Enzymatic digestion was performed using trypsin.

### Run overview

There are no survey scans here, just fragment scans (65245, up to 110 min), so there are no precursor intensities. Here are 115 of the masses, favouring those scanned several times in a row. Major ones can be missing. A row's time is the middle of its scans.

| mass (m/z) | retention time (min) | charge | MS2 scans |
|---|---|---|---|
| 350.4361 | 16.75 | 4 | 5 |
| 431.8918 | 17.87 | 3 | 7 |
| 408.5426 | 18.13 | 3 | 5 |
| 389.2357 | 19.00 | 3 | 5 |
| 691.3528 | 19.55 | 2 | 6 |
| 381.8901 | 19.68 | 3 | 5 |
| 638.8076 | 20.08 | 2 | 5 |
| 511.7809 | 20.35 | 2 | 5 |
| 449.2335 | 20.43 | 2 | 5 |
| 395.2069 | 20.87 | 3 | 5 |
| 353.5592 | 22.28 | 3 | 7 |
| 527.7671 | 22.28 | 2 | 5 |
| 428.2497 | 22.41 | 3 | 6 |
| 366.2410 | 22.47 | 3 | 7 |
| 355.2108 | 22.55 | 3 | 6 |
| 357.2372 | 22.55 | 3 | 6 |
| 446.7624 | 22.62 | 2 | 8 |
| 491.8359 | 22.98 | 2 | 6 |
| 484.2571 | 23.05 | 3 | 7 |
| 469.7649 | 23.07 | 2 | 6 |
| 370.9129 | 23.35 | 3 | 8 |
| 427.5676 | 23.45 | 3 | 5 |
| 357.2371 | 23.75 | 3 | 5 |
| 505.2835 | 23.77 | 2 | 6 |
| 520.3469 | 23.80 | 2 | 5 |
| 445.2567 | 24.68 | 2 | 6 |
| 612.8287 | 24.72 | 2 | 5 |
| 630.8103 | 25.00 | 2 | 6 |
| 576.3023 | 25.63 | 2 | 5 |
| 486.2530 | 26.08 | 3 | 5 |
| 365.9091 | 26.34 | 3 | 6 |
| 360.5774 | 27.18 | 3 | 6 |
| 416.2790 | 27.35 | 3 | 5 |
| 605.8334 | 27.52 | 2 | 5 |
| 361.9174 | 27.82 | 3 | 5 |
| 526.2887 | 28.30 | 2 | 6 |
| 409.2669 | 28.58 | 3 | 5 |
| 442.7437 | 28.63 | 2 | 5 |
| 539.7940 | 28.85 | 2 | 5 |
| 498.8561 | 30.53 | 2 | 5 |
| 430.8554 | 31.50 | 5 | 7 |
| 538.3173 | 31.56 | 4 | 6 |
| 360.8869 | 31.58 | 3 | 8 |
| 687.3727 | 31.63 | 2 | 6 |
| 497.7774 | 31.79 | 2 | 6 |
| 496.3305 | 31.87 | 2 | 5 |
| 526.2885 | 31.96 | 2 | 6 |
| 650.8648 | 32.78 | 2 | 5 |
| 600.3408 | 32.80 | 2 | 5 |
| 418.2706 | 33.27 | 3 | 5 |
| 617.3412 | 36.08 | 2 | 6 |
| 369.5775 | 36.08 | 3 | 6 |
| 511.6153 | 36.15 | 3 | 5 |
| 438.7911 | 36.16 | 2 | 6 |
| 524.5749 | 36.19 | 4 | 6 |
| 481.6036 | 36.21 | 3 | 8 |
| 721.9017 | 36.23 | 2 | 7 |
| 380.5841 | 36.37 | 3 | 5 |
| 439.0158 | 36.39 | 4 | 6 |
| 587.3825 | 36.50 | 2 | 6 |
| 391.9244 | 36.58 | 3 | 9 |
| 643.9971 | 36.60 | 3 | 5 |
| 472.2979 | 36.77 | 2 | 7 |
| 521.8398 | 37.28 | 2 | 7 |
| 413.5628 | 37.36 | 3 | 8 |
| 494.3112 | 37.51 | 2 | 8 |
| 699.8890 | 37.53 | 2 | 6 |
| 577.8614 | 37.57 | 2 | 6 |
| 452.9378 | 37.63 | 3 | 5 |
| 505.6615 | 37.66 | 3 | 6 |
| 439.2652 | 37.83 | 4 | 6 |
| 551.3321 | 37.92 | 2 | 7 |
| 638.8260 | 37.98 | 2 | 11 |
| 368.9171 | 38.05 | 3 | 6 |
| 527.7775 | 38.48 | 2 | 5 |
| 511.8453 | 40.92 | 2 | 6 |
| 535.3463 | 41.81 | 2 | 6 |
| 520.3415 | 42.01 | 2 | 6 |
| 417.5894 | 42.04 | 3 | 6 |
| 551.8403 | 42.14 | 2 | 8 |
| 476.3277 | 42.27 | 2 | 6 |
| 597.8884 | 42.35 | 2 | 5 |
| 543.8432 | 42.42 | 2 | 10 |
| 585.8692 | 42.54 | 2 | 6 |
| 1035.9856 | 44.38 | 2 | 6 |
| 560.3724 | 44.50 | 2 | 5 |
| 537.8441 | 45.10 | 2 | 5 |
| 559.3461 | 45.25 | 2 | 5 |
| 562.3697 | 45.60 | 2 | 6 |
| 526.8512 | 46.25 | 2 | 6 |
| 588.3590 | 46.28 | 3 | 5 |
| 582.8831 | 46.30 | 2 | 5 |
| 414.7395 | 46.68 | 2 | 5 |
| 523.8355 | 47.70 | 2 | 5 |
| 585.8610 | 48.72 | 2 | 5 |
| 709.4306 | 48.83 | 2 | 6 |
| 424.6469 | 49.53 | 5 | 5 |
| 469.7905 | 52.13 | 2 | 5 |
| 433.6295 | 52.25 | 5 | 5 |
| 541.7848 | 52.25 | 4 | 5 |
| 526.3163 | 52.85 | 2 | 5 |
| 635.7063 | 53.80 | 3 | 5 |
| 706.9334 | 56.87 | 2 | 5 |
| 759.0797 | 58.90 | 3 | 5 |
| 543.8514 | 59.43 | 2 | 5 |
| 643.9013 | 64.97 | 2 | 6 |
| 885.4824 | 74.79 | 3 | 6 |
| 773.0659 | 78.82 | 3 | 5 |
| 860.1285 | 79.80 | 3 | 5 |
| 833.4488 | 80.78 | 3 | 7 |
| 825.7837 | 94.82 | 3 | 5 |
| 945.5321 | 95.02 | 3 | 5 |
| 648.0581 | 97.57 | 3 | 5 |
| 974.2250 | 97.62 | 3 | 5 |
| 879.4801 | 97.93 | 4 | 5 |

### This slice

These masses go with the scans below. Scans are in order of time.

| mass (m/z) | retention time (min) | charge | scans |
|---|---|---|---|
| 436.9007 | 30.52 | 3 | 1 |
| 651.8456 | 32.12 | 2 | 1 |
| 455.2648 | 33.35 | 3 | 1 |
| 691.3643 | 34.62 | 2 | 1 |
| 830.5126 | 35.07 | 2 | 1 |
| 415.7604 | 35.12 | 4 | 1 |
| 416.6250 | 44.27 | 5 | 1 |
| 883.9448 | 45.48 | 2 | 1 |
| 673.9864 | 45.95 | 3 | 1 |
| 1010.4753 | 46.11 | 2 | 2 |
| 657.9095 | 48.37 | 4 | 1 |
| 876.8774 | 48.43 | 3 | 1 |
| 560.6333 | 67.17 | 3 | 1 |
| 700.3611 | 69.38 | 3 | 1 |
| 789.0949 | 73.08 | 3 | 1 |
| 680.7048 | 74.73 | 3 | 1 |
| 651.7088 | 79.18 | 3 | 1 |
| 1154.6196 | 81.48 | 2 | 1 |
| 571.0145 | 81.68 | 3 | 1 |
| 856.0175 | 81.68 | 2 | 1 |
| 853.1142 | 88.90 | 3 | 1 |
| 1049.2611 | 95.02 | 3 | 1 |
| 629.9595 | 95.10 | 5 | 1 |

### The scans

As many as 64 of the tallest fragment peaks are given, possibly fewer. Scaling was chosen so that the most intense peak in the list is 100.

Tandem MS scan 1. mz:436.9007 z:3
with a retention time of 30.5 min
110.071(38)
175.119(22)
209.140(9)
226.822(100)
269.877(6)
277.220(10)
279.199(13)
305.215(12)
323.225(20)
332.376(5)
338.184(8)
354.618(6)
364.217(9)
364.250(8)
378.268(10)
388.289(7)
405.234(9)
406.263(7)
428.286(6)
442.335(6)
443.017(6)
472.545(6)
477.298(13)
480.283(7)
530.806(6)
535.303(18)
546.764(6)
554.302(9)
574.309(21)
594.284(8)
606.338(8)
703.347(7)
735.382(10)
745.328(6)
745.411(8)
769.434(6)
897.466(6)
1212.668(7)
Fragment matches: 175.119 -> y1+ +R; 338.184 -> y2+ +Y; 574.309 -> y4+ +HV; 703.347 -> y5+ +E; 406.263 -> b1+ +[TMTpro]-T; 535.303 -> b2+ +E; 606.338 -> b3+ +A; 735.382 -> b4+ +E; 378.268 -> a1+; 110.071 -> immonium H; 305.215 -> intact tag
Interpretation: [TMTpro]-TEAEHVYR
Confidence: 99%

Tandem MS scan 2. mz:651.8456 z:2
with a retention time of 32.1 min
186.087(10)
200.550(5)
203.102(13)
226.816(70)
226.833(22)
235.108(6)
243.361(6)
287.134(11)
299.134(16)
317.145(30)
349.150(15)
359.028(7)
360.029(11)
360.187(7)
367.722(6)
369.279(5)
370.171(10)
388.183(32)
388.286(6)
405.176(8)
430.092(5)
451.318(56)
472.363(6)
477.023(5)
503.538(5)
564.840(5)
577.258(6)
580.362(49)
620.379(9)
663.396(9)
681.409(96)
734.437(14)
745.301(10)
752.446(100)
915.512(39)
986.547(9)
Fragment matches: 451.318 -> y1+ +K[TMTpro]; 580.362 -> y2+ +E; 681.409 -> y3+ +T; 752.446 -> y4+ +A; 915.512 -> y5+ +Y; 986.547 -> y6+ +A; 203.102 -> b2+ +TT; 317.145 -> b3+ +N; 388.183 -> b4+ +A; 663.396 -> y3-H2O+; 734.437 -> y4-H2O+; 367.722 -> y4-H2O++; 299.134 -> b3-H2O+; 370.171 -> b4-H2O+; 360.187 -> a4+; 186.087 -> int(NA); 235.108 -> int(AY); 287.134 -> int(TNA); 349.150 -> int(NAY)
Interpretation: TTNAYATEK[TMTpro]
Confidence: 99%

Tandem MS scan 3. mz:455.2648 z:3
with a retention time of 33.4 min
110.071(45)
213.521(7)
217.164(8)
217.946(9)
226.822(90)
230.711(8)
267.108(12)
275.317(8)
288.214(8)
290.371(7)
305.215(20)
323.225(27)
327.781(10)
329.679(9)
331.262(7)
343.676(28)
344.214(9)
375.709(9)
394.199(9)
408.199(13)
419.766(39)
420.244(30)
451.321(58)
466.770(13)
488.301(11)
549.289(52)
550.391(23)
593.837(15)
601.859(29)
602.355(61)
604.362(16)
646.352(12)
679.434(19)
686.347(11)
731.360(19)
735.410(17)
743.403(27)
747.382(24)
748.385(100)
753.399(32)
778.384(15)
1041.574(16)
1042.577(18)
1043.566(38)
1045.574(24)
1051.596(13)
Fragment matches: no assignments
Interpretation: no reliable match

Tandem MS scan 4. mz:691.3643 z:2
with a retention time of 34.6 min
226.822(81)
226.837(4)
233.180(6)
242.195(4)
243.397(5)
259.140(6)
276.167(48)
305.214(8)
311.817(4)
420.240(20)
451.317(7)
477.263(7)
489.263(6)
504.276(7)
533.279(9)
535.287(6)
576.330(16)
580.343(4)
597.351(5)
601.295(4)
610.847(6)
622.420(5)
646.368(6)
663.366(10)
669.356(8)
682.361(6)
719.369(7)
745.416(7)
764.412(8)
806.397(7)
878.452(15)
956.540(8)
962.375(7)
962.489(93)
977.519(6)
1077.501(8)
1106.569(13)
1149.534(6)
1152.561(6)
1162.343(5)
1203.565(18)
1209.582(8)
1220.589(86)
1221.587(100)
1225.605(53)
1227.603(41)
Fragment matches: 276.167 -> y2+ +TR; 504.276 -> y4+ +VE; 719.369 -> y6+ +TN; 806.397 -> y7+ +S; 962.489 -> y9+ +GV; 420.240 -> b1+ +[TMTpro]-D; 477.263 -> b2+ +G; 576.330 -> b3+ +V; 663.366 -> b4+ +S; 764.412 -> b5+ +T; 878.452 -> b6+ +N; 977.519 -> b7+ +V; 1106.569 -> b8+ +E; 259.140 -> y2-NH3+; 601.295 -> y5-NH3+; 682.361 -> precursor-H2O++; 305.214 -> intact tag
Interpretation: [TMTpro]-DGVSTNVETR
Confidence: 99%

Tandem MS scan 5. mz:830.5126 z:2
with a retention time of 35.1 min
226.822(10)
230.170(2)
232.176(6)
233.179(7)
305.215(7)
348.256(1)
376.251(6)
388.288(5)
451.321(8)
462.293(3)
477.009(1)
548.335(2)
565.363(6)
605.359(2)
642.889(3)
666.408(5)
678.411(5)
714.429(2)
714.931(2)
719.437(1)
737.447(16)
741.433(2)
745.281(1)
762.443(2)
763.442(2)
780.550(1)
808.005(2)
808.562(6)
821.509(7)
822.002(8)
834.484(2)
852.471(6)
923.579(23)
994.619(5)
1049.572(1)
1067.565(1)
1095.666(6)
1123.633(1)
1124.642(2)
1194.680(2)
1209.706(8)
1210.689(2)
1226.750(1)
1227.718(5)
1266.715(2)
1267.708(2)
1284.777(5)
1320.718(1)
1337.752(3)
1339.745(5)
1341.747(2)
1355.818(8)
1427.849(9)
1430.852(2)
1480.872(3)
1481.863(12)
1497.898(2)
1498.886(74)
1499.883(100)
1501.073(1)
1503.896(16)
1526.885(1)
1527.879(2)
Fragment matches: 451.321 -> y1+ +K[TMTpro]; 565.363 -> y2+ +N; 666.408 -> y3+ +T; 737.447 -> y4+ +A; 852.471 -> y5+ +D; 1284.777 -> y6+ +K[TMTpro]; 642.889 -> y6++; 376.251 -> b1+ +[TMTpro]-A; 808.562 -> b2+ +K[TMTpro]; 923.579 -> b3+ +D; 994.619 -> b4+ +A; 1095.666 -> b5+ +T; 548.335 -> b5++; 1209.706 -> b6+ +N; 605.359 -> b6++; 719.437 -> y4-H2O+; 348.256 -> a1+; 780.550 -> a2+; 821.509 -> precursor-H2O++; 822.002 -> precursor-NH3++; 305.215 -> intact tag
Interpretation: [TMTpro]-AK[TMTpro]DATNK[TMTpro]
Confidence: 99%

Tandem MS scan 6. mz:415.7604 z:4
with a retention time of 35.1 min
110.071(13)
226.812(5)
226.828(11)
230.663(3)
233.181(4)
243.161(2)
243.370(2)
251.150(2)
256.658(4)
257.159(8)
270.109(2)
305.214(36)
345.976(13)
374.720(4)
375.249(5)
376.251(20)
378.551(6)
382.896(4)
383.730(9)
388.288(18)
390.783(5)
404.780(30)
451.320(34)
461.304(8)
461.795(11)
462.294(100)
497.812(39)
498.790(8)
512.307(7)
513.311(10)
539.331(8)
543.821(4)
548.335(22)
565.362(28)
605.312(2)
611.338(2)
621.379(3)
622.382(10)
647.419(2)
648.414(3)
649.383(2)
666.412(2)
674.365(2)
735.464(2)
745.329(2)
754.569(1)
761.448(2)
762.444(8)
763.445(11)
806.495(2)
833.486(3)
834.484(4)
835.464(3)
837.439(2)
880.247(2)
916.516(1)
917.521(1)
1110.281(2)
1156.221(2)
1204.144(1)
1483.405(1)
Same neutral mass as scan 5, in a different charge state and at about the same time. The peaks in common include that scan's b1+, b5++, y1+, y2+ and y3+.
Fragment matches: 451.320 -> y1+ +K[TMTpro]; 565.362 -> y2+ +N; 666.412 -> y3+ +T; 376.251 -> b1+ +[TMTpro]-A; 404.780 -> b2++ +K[TMTpro]; 462.294 -> b3++ +D; 497.812 -> b4++ +A; 548.335 -> b5++ +T; 649.383 -> y3-NH3+; 539.331 -> b5-H2O++; 305.214 -> intact tag
Interpretation: [TMTpro]-AK[TMTpro]DATNK[TMTpro]
Confidence: 99%

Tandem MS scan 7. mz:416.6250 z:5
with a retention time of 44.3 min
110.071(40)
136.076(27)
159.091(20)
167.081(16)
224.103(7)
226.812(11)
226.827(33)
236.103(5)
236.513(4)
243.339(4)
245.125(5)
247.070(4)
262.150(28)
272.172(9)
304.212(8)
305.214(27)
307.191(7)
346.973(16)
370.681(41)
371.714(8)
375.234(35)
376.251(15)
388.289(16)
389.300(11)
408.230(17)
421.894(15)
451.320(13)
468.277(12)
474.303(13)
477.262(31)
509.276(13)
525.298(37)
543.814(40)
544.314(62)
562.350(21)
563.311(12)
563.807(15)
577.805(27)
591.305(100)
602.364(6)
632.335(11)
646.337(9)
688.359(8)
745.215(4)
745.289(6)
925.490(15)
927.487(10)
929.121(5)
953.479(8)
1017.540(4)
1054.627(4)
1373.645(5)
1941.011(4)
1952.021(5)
Fragment matches: 262.150 -> y2+ +SR; 375.234 -> y3+ +L; 474.303 -> y4+ +V; 602.364 -> y5+ +Q; 925.490 -> y7+ +HW; 376.251 -> b1+ +[TMTpro]-A; 371.714 -> b4++ +HTQ; 1017.540 -> b6+ +QF; 509.276 -> b6++; 577.805 -> b7++ +H; 646.337 -> b8++ +H; 245.125 -> y2-NH3+; 110.071 -> immonium H; 159.091 -> immonium W; 305.214 -> intact tag
Interpretation: [TMTpro]-AHTQQFHHWQVLSR
Confidence: 99%

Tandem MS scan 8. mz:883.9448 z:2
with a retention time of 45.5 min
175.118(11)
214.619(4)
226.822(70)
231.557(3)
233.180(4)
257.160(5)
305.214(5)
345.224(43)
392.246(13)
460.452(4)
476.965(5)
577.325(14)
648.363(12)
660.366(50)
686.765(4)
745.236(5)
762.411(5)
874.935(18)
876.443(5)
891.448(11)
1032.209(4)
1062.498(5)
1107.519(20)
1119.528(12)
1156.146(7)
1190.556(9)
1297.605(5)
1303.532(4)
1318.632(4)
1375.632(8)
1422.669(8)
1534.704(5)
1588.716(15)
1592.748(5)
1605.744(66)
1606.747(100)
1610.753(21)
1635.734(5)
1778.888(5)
Fragment matches: 175.118 -> y1+ +R; 345.224 -> y3+ +AV; 660.366 -> y6+ +LSD; 876.443 -> y8+ +TD; 1062.498 -> y10+ +GE; 1119.528 -> y11+ +G; 1190.556 -> y12+ +A; 1318.632 -> y14+ +GA; 1375.632 -> y15+ +G; 392.246 -> b1+ +[TMTpro]-S; 577.325 -> b4+ +GGA; 648.363 -> b5+ +A; 762.411 -> b7+ +GG; 891.448 -> b8+ +E; 1107.519 -> b10+ +TD; 1422.669 -> b13+ +LSD; 1592.748 -> b15+ +AV; 257.160 -> y2-NH3+; 874.935 -> precursor-H2O++; 305.214 -> intact tag
Interpretation: [TMTpro]-SGGAAGGETDLSDAVR
Confidence: 99%

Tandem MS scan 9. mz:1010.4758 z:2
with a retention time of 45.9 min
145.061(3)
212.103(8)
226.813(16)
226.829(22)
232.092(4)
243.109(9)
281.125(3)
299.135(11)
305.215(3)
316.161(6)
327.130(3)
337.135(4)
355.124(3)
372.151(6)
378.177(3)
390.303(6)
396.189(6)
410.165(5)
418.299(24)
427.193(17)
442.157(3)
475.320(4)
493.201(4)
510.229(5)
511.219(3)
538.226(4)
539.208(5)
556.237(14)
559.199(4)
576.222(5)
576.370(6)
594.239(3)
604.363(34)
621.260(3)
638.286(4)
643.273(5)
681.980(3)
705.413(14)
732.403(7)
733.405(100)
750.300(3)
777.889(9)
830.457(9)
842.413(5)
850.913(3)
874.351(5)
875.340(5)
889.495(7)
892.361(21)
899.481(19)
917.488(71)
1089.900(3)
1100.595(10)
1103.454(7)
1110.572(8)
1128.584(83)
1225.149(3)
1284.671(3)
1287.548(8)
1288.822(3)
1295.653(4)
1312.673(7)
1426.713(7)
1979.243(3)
Fragment matches: 337.135 -> y4+; 594.239 -> y6+ +QE; 892.361 -> y9+ +PSN; 1103.454 -> y11+ +PN; 1287.548 -> y13+ +PS; 418.299 -> b1+ +[TMTpro]-L; 475.320 -> b2+ +G; 604.363 -> b3+ +E; 733.405 -> b4+ +E; 830.457 -> b5+ +P; 917.488 -> b6+ +S; 1128.584 -> b8+ +PN; 1312.673 -> b10+ +PS; 1426.713 -> b11+ +N; 145.061 -> y2-H2O+; 232.092 -> y3-H2O+; 576.222 -> y6-H2O+; 874.351 -> y9-H2O+; 875.340 -> y9-NH3+; 899.481 -> b6-H2O+; 1110.572 -> b8-H2O+; 1295.653 -> b10-NH3+; 390.303 -> a1+; 576.370 -> a3+; 705.413 -> a4+; 889.495 -> a6+; 1100.595 -> a8+; 1284.671 -> a10+; 212.103 -> int(PN); 243.109 -> int(NQ); 281.125 -> int(SPN-H2O); 299.135 -> int(SPN); 372.151 -> int(NQE); 396.189 -> int(PSPN); 427.193 -> int(PSNQ); 510.229 -> int(PNPSN); 556.237 -> int(PSNQE); 638.286 -> int(PNPSNQ); 643.273 -> int(PSNQES); 305.215 -> intact tag
Interpretation: [TMTpro]-LGEEPSPNPSNQESSGS
Confidence: 99%

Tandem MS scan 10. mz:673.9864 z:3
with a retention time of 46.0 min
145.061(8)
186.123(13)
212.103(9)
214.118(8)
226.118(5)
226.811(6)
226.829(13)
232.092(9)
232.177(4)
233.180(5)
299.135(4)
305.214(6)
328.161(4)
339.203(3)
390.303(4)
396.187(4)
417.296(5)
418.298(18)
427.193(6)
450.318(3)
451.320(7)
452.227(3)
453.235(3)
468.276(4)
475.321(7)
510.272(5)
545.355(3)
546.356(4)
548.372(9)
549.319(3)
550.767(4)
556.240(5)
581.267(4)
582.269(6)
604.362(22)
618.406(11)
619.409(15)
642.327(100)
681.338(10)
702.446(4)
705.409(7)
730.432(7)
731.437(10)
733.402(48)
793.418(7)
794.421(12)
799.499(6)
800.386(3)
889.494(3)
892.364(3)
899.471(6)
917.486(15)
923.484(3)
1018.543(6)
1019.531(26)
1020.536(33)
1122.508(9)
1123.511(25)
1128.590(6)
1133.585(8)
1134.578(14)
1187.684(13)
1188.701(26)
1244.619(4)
The same neutral mass as scan 9, at another charge and at about the same time. Recurring here: that scan's b1+, b2+, b3+, b4+, b6+, b8+ and y9+.
Fragment matches: 892.364 -> y9+; 418.298 -> b1+ +[TMTpro]-L; 475.321 -> b2+ +G; 604.362 -> b3+ +E; 733.402 -> b4+ +E; 917.486 -> b6+ +PS; 1128.590 -> b8+ +PN; 145.061 -> y2-H2O+; 232.092 -> y3-H2O+; 899.471 -> b6-H2O+; 390.303 -> a1+; 705.409 -> a4+; 889.494 -> a6+; 299.135 -> int(SPN); 396.187 -> int(PSPN); 427.193 -> int(PSNQ); 556.240 -> int(PSNQE); 305.214 -> intact tag
Interpretation: [TMTpro]-LGEEPSPNPSNQESSGS
Confidence: 90%

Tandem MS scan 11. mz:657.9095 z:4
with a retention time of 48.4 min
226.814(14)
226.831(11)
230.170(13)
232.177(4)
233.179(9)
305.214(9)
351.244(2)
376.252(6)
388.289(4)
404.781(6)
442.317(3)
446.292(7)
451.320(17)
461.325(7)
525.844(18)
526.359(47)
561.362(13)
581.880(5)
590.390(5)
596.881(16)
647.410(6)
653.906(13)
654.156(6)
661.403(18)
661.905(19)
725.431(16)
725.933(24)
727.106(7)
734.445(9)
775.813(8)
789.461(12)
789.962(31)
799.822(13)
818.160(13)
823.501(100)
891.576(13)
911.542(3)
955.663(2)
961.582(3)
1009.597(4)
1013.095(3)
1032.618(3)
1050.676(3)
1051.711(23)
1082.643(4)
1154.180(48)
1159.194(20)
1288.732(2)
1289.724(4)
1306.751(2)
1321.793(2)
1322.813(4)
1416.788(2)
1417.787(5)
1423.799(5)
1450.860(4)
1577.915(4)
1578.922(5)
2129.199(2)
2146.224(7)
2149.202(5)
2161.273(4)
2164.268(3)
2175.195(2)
Fragment matches: 451.320 -> y1+ +K[TMTpro]; 442.317 -> y2++ +K[TMTpro]; 1051.711 -> y4+ +PA; 526.359 -> y4++; 351.244 -> y4+++; 590.390 -> y5++ +Q; 376.252 -> b1+ +[TMTpro]-A; 404.781 -> b2++ +K[TMTpro]; 461.325 -> b3++ +I; 1050.676 -> b4+ +E; 525.844 -> b4++; 561.362 -> b5++ +A; 596.881 -> b6++ +A; 1321.793 -> b7+ +E; 661.403 -> b7++; 725.431 -> b8++ +Q; 1577.915 -> b9+ +Q; 789.461 -> b9++; 581.880 -> y5-NH3++; 2161.273 -> b12-NH3+; 305.214 -> intact tag; 661.905 -> b7++ iso1; 725.933 -> b8++ iso1; 1578.922 -> b9+ iso1
Interpretation: [TMTpro]-AK[TMTpro]IEAAEQQPAK[TMTpro]K[TMTpro]
Confidence: 99%

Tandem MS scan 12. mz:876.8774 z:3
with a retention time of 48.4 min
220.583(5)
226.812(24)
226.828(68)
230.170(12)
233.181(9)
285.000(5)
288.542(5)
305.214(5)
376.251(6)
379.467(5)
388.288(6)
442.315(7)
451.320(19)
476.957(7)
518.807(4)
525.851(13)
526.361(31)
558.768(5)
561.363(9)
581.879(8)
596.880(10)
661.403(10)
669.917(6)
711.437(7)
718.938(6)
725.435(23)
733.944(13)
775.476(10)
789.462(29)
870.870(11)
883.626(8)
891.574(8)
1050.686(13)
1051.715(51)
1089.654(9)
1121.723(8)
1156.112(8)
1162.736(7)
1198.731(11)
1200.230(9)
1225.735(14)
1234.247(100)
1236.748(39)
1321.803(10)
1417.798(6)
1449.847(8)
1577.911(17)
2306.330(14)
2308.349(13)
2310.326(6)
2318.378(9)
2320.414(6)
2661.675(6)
The same neutral mass as scan 11, in a different charge state and at about the same time. The peaks in common include scan 11's b7++, b8++, b9+, b9++, y1+, y2++, y4+ and y4++.
Fragment matches: 451.320 -> y1+ +K[TMTpro]; 883.626 -> y2+ +K[TMTpro]; 442.315 -> y2++; 1051.715 -> y4+ +PA; 526.361 -> y4++; 718.938 -> y7++ +EQQ; 376.251 -> b1+ +[TMTpro]-A; 1050.686 -> b4+ +K[TMTpro]IE; 525.851 -> b4++; 1121.723 -> b5+ +A; 561.363 -> b5++; 596.880 -> b6++ +A; 1321.803 -> b7+ +E; 661.403 -> b7++; 1449.847 -> b8+ +Q; 725.435 -> b8++; 1577.911 -> b9+ +Q; 789.462 -> b9++; 1089.654 -> b12++ +PAK[TMTpro]; 1162.736 -> y5-NH3+; 581.879 -> y5-NH3++; 870.870 -> precursor-H2O+++; 305.214 -> intact tag
Interpretation: [TMTpro]-AK[TMTpro]IEAAEQQPAK[TMTpro]K[TMTpro]
Confidence: 99%

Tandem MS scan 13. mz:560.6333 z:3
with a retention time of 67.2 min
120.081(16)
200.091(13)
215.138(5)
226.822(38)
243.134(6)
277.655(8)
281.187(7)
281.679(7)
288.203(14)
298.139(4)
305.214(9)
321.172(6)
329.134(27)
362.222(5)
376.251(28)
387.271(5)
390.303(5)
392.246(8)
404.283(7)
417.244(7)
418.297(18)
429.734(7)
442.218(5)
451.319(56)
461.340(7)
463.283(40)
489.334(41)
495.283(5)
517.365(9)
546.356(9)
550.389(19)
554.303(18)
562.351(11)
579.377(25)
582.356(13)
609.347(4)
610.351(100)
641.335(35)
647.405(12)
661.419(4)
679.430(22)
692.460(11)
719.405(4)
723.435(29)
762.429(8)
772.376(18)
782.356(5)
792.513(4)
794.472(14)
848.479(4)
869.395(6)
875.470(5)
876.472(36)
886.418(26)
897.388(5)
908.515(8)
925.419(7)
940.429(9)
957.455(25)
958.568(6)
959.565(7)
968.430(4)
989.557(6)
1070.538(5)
Fragment matches: 288.203 -> y2+ +IR; 417.244 -> y3+ +E; 554.303 -> y4+ +H; 277.655 -> y4++; 641.335 -> y5+ +S; 321.172 -> y5++; 772.376 -> y6+ +M; 886.418 -> y7+ +N; 957.455 -> y8+ +A; 1070.538 -> y9+ +L; 392.246 -> b1+ +[TMTpro]-S; 463.283 -> b2+ +A; 610.351 -> b3+ +F; 723.435 -> b4+ +L; 794.472 -> b5+ +A; 908.515 -> b6+ +N; 869.395 -> y7-NH3+; 940.429 -> y8-NH3+; 582.356 -> a3+; 215.138 -> int(EI-CO); 243.134 -> int(EI); 120.081 -> immonium F; 305.214 -> intact tag
Interpretation: [TMTpro]-SAFLANMSHEIR
Confidence: 99%

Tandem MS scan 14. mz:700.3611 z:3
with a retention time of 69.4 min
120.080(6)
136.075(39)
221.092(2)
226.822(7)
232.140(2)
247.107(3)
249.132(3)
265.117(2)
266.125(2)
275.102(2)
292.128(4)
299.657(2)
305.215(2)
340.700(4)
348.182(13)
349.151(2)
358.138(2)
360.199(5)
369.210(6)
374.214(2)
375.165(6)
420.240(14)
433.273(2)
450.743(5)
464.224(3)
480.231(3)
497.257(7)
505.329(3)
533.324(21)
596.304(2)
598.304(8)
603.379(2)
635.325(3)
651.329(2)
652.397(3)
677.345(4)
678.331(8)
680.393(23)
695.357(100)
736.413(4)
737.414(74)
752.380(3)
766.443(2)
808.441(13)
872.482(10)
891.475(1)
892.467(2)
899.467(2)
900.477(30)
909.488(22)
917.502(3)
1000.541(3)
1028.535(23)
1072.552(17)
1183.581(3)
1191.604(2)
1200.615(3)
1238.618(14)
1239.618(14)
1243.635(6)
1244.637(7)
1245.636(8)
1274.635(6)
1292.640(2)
Fragment matches: 598.304 -> y5+; 299.657 -> y5++; 695.357 -> y6+ +P; 348.182 -> y6++; 752.380 -> y7+ +G; 433.273 -> b1+ +[TMTpro]-Q; 603.379 -> b3+ +LG; 766.443 -> b4+ +Y; 1200.615 -> b8+; 677.345 -> y6-H2O+; 678.331 -> y6-NH3+; 292.128 -> int(GYA); 120.080 -> immonium F; 136.075 -> immonium Y; 305.215 -> intact tag
Interpretation: [TMTpro]-QLGYAEFSFGPATHNR
Confidence: 65%
Could also be: [TMTpro]-QLGYAEFSFPGATHNR, 5%; another sequence or form, 30%
Two adjacent residues could be the other way round.

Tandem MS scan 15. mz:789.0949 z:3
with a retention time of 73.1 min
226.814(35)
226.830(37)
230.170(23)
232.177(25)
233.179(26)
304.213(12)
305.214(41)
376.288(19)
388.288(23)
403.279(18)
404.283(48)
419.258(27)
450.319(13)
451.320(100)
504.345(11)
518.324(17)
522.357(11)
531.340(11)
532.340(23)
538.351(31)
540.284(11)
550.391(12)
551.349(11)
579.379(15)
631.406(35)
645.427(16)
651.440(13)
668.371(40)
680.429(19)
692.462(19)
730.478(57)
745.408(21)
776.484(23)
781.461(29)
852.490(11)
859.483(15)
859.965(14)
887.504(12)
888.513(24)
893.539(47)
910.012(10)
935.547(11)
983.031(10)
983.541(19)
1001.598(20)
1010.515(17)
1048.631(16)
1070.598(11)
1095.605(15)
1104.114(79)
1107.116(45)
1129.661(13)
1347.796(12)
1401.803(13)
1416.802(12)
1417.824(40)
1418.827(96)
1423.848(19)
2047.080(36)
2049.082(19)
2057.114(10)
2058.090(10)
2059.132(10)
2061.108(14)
Fragment matches: 451.320 -> y1+ +K[TMTpro]; 668.371 -> y3+ +GC[Carbamidomethyl]; 781.461 -> y4+ +L; 852.490 -> y5+ +A; 419.258 -> b2+ +[TMTpro]-GG; 518.324 -> b3+ +V; 631.406 -> b4+ +I; 730.478 -> b5+ +V; 893.539 -> b6+ +Y; 305.214 -> intact tag
Interpretation: [TMTpro]-GGVIVYPTDSGYALGC[Carbamidomethyl]K[TMTpro]
Confidence: 99%

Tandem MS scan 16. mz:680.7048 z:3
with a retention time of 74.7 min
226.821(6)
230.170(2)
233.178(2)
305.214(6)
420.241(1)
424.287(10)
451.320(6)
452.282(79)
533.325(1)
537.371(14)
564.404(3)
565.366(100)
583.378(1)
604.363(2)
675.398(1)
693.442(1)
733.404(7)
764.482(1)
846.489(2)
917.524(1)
Fragment matches: 451.320 -> y1+ +K[TMTpro]; 564.404 -> y2+ +I; 693.442 -> y3+ +E; 764.482 -> y4+ +A; 420.241 -> b1+ +[TMTpro]-D; 533.325 -> b2+ +I; 604.363 -> b3+ +A; 733.404 -> b4+ +E; 846.489 -> b5+ +L; 917.524 -> b6+ +A; 305.214 -> intact tag
Interpretation: [TMTpro]-DIAELADDEAEIK[TMTpro]
Confidence: 90%

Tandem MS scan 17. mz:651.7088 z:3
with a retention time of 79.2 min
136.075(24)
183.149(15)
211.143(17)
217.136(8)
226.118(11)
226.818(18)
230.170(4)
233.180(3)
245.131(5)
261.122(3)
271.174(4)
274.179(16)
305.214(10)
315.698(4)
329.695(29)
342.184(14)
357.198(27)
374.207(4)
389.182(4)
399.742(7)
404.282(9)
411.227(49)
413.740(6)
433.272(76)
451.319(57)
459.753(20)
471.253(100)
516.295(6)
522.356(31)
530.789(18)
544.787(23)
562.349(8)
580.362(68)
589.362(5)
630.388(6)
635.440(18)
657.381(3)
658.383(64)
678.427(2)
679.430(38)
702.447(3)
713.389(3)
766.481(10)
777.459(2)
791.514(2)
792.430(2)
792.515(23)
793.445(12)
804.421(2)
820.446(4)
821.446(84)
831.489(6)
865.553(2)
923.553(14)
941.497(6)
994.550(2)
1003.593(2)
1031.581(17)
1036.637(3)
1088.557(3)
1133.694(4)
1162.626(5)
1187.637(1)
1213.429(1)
Fragment matches: 451.319 -> y1+ +K[TMTpro]; 522.356 -> y2+ +A; 635.440 -> y3+ +L; 766.481 -> y4+ +M; 865.553 -> y5+ +V; 404.282 -> b1+ +[TMTpro]-V; 271.174 -> b2++ +H; 713.389 -> b4+ +GD; 357.198 -> b4++; 413.740 -> b5++ +I; 941.497 -> b6+ +D; 471.253 -> b6++; 544.787 -> b7++ +F; 1187.637 -> b8+ +V; 217.136 -> int(ML-CO); 245.131 -> int(ML); 305.214 -> intact tag
Interpretation: [TMTpro]-VHGDIDFVMLAK[TMTpro]
Confidence: 99%
Probable co-eluting peptide: [TMTpro]-IGNIEYISDK[TMTpro]EVLAK[TMTpro] (4+), giving 589.362 -> b3+; 702.447 -> b4+; 831.489 -> b5+; 994.550 -> b6+

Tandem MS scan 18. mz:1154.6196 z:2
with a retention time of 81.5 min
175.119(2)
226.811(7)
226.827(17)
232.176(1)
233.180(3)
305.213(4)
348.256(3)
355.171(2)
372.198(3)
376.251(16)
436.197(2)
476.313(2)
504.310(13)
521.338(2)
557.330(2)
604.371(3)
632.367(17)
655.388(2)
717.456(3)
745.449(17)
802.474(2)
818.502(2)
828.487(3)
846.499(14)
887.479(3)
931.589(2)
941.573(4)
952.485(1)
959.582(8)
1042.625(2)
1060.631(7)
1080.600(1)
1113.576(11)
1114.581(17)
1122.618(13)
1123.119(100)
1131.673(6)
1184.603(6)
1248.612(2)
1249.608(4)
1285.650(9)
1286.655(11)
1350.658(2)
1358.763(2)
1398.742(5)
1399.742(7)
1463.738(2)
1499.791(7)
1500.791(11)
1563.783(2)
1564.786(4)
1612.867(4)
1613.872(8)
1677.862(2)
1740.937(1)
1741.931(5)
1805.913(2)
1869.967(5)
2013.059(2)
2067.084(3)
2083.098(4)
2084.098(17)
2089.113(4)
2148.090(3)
Fragment matches: 175.119 -> y1+ +R; 436.197 -> y4+ +GGM[Oxidation]; 1248.612 -> y12+; 1563.783 -> y15+ +TLT; 376.251 -> b1+ +[TMTpro]-A; 504.310 -> b2+ +Q; 632.367 -> b3+ +Q; 745.449 -> b4+ +L; 846.499 -> b5+ +T; 959.582 -> b6+ +L; 1060.631 -> b7+ +T; 1131.673 -> b8+ +A; 372.198 -> y4-CH4SO+; 655.388 -> y7-CH4SO+; 887.479 -> y9-CH4SO+; 1113.576 -> y11-CH4SO+; 1184.603 -> y12-CH4SO+; 1285.650 -> y13-CH4SO+; 1398.742 -> y14-CH4SO+; 1499.791 -> y15-CH4SO+; 1612.867 -> y16-CH4SO+; 1740.937 -> y17-CH4SO+; 828.487 -> b5-H2O+; 941.573 -> b6-H2O+; 1042.625 -> b7-H2O+; 348.256 -> a1+; 476.313 -> a2+; 604.371 -> a3+; 717.456 -> a4+; 818.502 -> a5+; 931.589 -> a6+; 1122.618 -> precursor-CH4SO++; 305.213 -> intact tag; 1286.655 -> y13-CH4SO+ iso1; 1399.742 -> y14-CH4SO+ iso1; 1500.791 -> y15-CH4SO+ iso1
Interpretation: [TMTpro]-AQQLTLTAPEMTALVGGM[Oxidation]R
Confidence: 95%

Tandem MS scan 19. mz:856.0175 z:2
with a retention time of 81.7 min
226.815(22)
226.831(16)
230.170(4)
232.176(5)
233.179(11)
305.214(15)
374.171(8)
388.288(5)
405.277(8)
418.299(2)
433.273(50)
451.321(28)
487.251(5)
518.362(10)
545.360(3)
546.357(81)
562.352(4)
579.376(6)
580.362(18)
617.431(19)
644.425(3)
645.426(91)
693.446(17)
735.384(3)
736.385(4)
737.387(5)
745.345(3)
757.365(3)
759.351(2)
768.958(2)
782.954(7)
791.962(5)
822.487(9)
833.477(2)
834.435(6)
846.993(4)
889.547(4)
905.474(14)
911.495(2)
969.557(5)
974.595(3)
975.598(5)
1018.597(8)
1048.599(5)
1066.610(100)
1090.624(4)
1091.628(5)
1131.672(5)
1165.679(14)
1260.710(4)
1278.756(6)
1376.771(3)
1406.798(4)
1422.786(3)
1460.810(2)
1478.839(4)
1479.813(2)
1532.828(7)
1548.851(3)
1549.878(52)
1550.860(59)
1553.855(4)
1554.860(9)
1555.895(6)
Fragment matches: 451.321 -> y1+ +K[TMTpro]; 580.362 -> y2+ +E; 693.446 -> y3+ +I; 822.487 -> y4+ +E; 969.557 -> y5+ +F; 1066.610 -> y6+ +P; 1165.679 -> y7+ +V; 1278.756 -> y8+ +L; 433.273 -> b1+ +[TMTpro]-Q; 546.357 -> b2+ +L; 645.426 -> b3+ +V; 889.547 -> b5+ +PF; 1018.597 -> b6+ +E; 1131.672 -> b7+ +I; 1260.710 -> b8+ +E; 562.352 -> y2-H2O+; 1048.599 -> y6-H2O+; 405.277 -> a1+; 518.362 -> a2+; 617.431 -> a3+; 374.171 -> int(PFE); 487.251 -> int(PFEI); 305.214 -> intact tag
Interpretation: [TMTpro]-QLVPFEIEK[TMTpro]
Confidence: 95%

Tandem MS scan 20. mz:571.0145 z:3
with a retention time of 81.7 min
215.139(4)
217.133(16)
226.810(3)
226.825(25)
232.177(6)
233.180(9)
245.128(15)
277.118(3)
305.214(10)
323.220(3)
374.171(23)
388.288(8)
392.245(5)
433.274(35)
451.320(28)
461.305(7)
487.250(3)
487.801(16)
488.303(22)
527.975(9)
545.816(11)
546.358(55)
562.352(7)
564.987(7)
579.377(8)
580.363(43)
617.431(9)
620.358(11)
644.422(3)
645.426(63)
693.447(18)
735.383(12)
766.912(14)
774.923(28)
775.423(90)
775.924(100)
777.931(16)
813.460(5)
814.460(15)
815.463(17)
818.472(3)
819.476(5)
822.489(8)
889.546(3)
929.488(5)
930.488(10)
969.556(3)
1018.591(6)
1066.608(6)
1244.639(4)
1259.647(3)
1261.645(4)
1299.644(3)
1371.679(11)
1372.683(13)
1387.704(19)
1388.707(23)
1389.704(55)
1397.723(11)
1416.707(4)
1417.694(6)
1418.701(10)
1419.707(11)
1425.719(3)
The same neutral mass as scan 19, at another charge and at about the same time. Shared peaks include scan 19's b5+, b6+, y1+, y2+, y3+, y4+, y5+ and y6+.
Fragment matches: 451.320 -> y1+ +K[TMTpro]; 580.363 -> y2+ +E; 693.447 -> y3+ +I; 822.489 -> y4+ +E; 969.556 -> y5+ +F; 1066.608 -> y6+ +P; 433.274 -> b1+ +[TMTpro]-Q; 546.358 -> b2+ +L; 645.426 -> b3+ +V; 889.546 -> b5+ +PF; 1018.591 -> b6+ +E; 562.352 -> y2-H2O+; 617.431 -> a3+; 374.171 -> int(PFE); 305.214 -> intact tag
Interpretation: [TMTpro]-QLVPFEIEK[TMTpro]
Confidence: 95%

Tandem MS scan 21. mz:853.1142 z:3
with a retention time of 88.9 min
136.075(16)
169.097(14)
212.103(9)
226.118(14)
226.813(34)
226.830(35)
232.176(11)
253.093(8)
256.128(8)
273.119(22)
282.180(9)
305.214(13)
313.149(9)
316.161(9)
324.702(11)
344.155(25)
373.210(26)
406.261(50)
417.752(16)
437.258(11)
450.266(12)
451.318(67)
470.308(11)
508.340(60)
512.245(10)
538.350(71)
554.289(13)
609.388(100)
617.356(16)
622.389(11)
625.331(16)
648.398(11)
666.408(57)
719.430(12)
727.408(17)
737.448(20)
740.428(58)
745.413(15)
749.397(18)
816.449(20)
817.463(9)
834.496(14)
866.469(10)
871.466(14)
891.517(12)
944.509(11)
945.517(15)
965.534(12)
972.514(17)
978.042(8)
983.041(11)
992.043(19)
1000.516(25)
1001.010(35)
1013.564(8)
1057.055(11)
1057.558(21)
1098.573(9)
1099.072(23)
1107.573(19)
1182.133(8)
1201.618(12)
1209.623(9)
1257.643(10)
Fragment matches: 451.318 -> y1+ +K[TMTpro]; 538.350 -> y2+ +S; 609.388 -> y3+ +A; 740.428 -> y4+ +M; 871.466 -> y5+ +M; 972.514 -> y6+ +T; 1201.618 -> y9+ +GTA; 273.119 -> b3+ +TGN; 344.155 -> b4+ +A; 512.245 -> b6+ +PA; 625.331 -> b7+ +I; 866.469 -> b9+ +LQ; 965.534 -> b10+ +V; 1257.643 -> b12+ +YE; 1099.072 -> y18-NH3++; 316.161 -> a4+; 282.180 -> int(PAI); 622.389 -> int(PAILQV); 136.075 -> immonium Y; 305.214 -> intact tag
Interpretation: TGNAPAILQVYEVGTATMMASK[TMTpro]
Confidence: 50%
Could also be: TGNAPALLQVYEVGTATMMASK[TMTpro], 50%
The sequence fits with Ile and with Leu.

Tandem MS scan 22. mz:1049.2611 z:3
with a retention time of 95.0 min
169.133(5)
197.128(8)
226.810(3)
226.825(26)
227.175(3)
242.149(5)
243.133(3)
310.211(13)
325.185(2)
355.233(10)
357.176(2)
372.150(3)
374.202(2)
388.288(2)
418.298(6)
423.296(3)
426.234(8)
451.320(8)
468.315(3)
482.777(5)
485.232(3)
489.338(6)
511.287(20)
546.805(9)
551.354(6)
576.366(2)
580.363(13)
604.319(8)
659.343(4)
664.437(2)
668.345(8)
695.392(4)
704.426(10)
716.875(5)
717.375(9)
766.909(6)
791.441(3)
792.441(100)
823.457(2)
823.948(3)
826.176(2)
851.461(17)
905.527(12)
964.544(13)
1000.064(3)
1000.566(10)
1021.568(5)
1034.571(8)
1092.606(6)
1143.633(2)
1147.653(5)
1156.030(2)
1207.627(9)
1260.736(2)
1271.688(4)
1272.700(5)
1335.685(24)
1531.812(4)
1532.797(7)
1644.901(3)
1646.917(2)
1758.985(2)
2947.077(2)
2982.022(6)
Fragment matches: 451.320 -> y1+ +K[TMTpro]; 580.363 -> y2+ +E; 695.392 -> y3+ +D; 792.441 -> y4+ +P; 905.527 -> y5+ +I; 1034.571 -> y6+ +E; 1147.653 -> y7+ +L; 1260.736 -> y8+ +L; 418.298 -> b1+ +[TMTpro]-I; 489.338 -> b2+ +A; 576.366 -> b3+ +S; 704.426 -> b5+ +GA; 851.461 -> b6+ +M[Oxidation]; 964.544 -> b7+ +L; 1021.568 -> b8+ +G; 1092.606 -> b9+ +A; 1207.627 -> b10+ +D; 1335.685 -> b11+ +Q; 1531.812 -> b13+ +PV; 1644.901 -> b14+ +I; 1143.633 -> b10-CH4SO+; 1271.688 -> b11-CH4SO+; 169.133 -> int(PV-CO); 197.128 -> int(PV); 227.175 -> int(IL); 242.149 -> int(LQ); 243.133 -> int(LE); 310.211 -> int(PVI); 325.185 -> int(QPV); 355.233 -> int(ILQ); 357.176 -> int(LGAD); 372.150 -> int(GADQ); 423.296 -> int(PVIL); 468.315 -> int(ILQL); 551.354 -> int(PVILQ); 664.437 -> int(PVILQL); 1272.700 -> b11-CH4SO+ iso1
Interpretation: [TMTpro]-IASGAM[Oxidation]LGADQPVILQLLEIPDEK[TMTpro]
Confidence: 99%

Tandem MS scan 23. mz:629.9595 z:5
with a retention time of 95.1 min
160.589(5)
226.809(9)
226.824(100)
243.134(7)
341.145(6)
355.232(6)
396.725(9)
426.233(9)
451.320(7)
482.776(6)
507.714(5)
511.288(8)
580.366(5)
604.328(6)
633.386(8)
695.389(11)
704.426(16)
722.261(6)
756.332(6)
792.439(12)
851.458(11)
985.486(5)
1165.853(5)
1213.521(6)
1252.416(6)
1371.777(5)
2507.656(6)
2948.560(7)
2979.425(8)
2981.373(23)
The same neutral mass as scan 22, at another charge and at about the same time. The peaks in common include scan 22's b5+, b6+, y1+, y2+, y3+ and y4+.
Fragment matches: 451.320 -> y1+ +K[TMTpro]; 580.366 -> y2+ +E; 695.389 -> y3+ +D; 792.439 -> y4+ +P; 396.725 -> y4++; 633.386 -> b4+; 704.426 -> b5+ +A; 851.458 -> b6+ +M[Oxidation]; 1371.777 -> y9-NH3+; 341.145 -> int(DQP); 355.232 -> int(ILQ)
Interpretation: [TMTpro]-IASGAM[Oxidation]LGADQPVILQLLEIPDEK[TMTpro]
Confidence: 90%

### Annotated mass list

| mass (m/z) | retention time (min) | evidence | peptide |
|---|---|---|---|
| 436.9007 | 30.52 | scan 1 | [TMTpro]-TEAEHVYR |
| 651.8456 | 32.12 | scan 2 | TTNAYATEK[TMTpro] |
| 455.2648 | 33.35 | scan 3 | unassigned |
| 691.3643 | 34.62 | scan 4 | [TMTpro]-DGVSTNVETR |
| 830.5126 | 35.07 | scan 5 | [TMTpro]-AK[TMTpro]DATNK[TMTpro] |
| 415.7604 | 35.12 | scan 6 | [TMTpro]-AK[TMTpro]DATNK[TMTpro] |
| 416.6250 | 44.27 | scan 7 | [TMTpro]-AHTQQFHHWQVLSR |
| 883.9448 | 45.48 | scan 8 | [TMTpro]-SGGAAGGETDLSDAVR |
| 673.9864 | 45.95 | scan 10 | [TMTpro]-LGEEPSPNPSNQESSGS |
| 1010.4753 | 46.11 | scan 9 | [TMTpro]-LGEEPSPNPSNQESSGS |
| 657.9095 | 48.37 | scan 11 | [TMTpro]-AK[TMTpro]IEAAEQQPAK[TMTpro]K[TMTpro] |
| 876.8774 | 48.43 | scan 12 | [TMTpro]-AK[TMTpro]IEAAEQQPAK[TMTpro]K[TMTpro] |
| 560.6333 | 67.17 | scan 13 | [TMTpro]-SAFLANMSHEIR |
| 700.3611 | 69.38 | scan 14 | [TMTpro]-QLGYAEFSFGPATHNR (uncertain) |
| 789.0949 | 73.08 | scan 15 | [TMTpro]-GGVIVYPTDSGYALGC[Carbamidomethyl]K[TMTpro] |
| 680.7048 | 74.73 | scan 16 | [TMTpro]-DIAELADDEAEIK[TMTpro] |
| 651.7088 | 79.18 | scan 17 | [TMTpro]-VHGDIDFVMLAK[TMTpro] |
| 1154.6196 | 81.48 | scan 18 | [TMTpro]-AQQLTLTAPEMTALVGGM[Oxidation]R |
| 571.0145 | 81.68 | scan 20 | [TMTpro]-QLVPFEIEK[TMTpro] |
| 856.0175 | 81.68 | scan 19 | [TMTpro]-QLVPFEIEK[TMTpro] |
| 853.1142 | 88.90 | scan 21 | TGNAPAILQVYEVGTATMMASK[TMTpro] (I or L uncertain) |
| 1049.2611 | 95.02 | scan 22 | [TMTpro]-IASGAM[Oxidation]LGADQPVILQLLEIPDEK[TMTpro] |
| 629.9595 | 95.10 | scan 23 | [TMTpro]-IASGAM[Oxidation]LGADQPVILQLLEIPDEK[TMTpro] |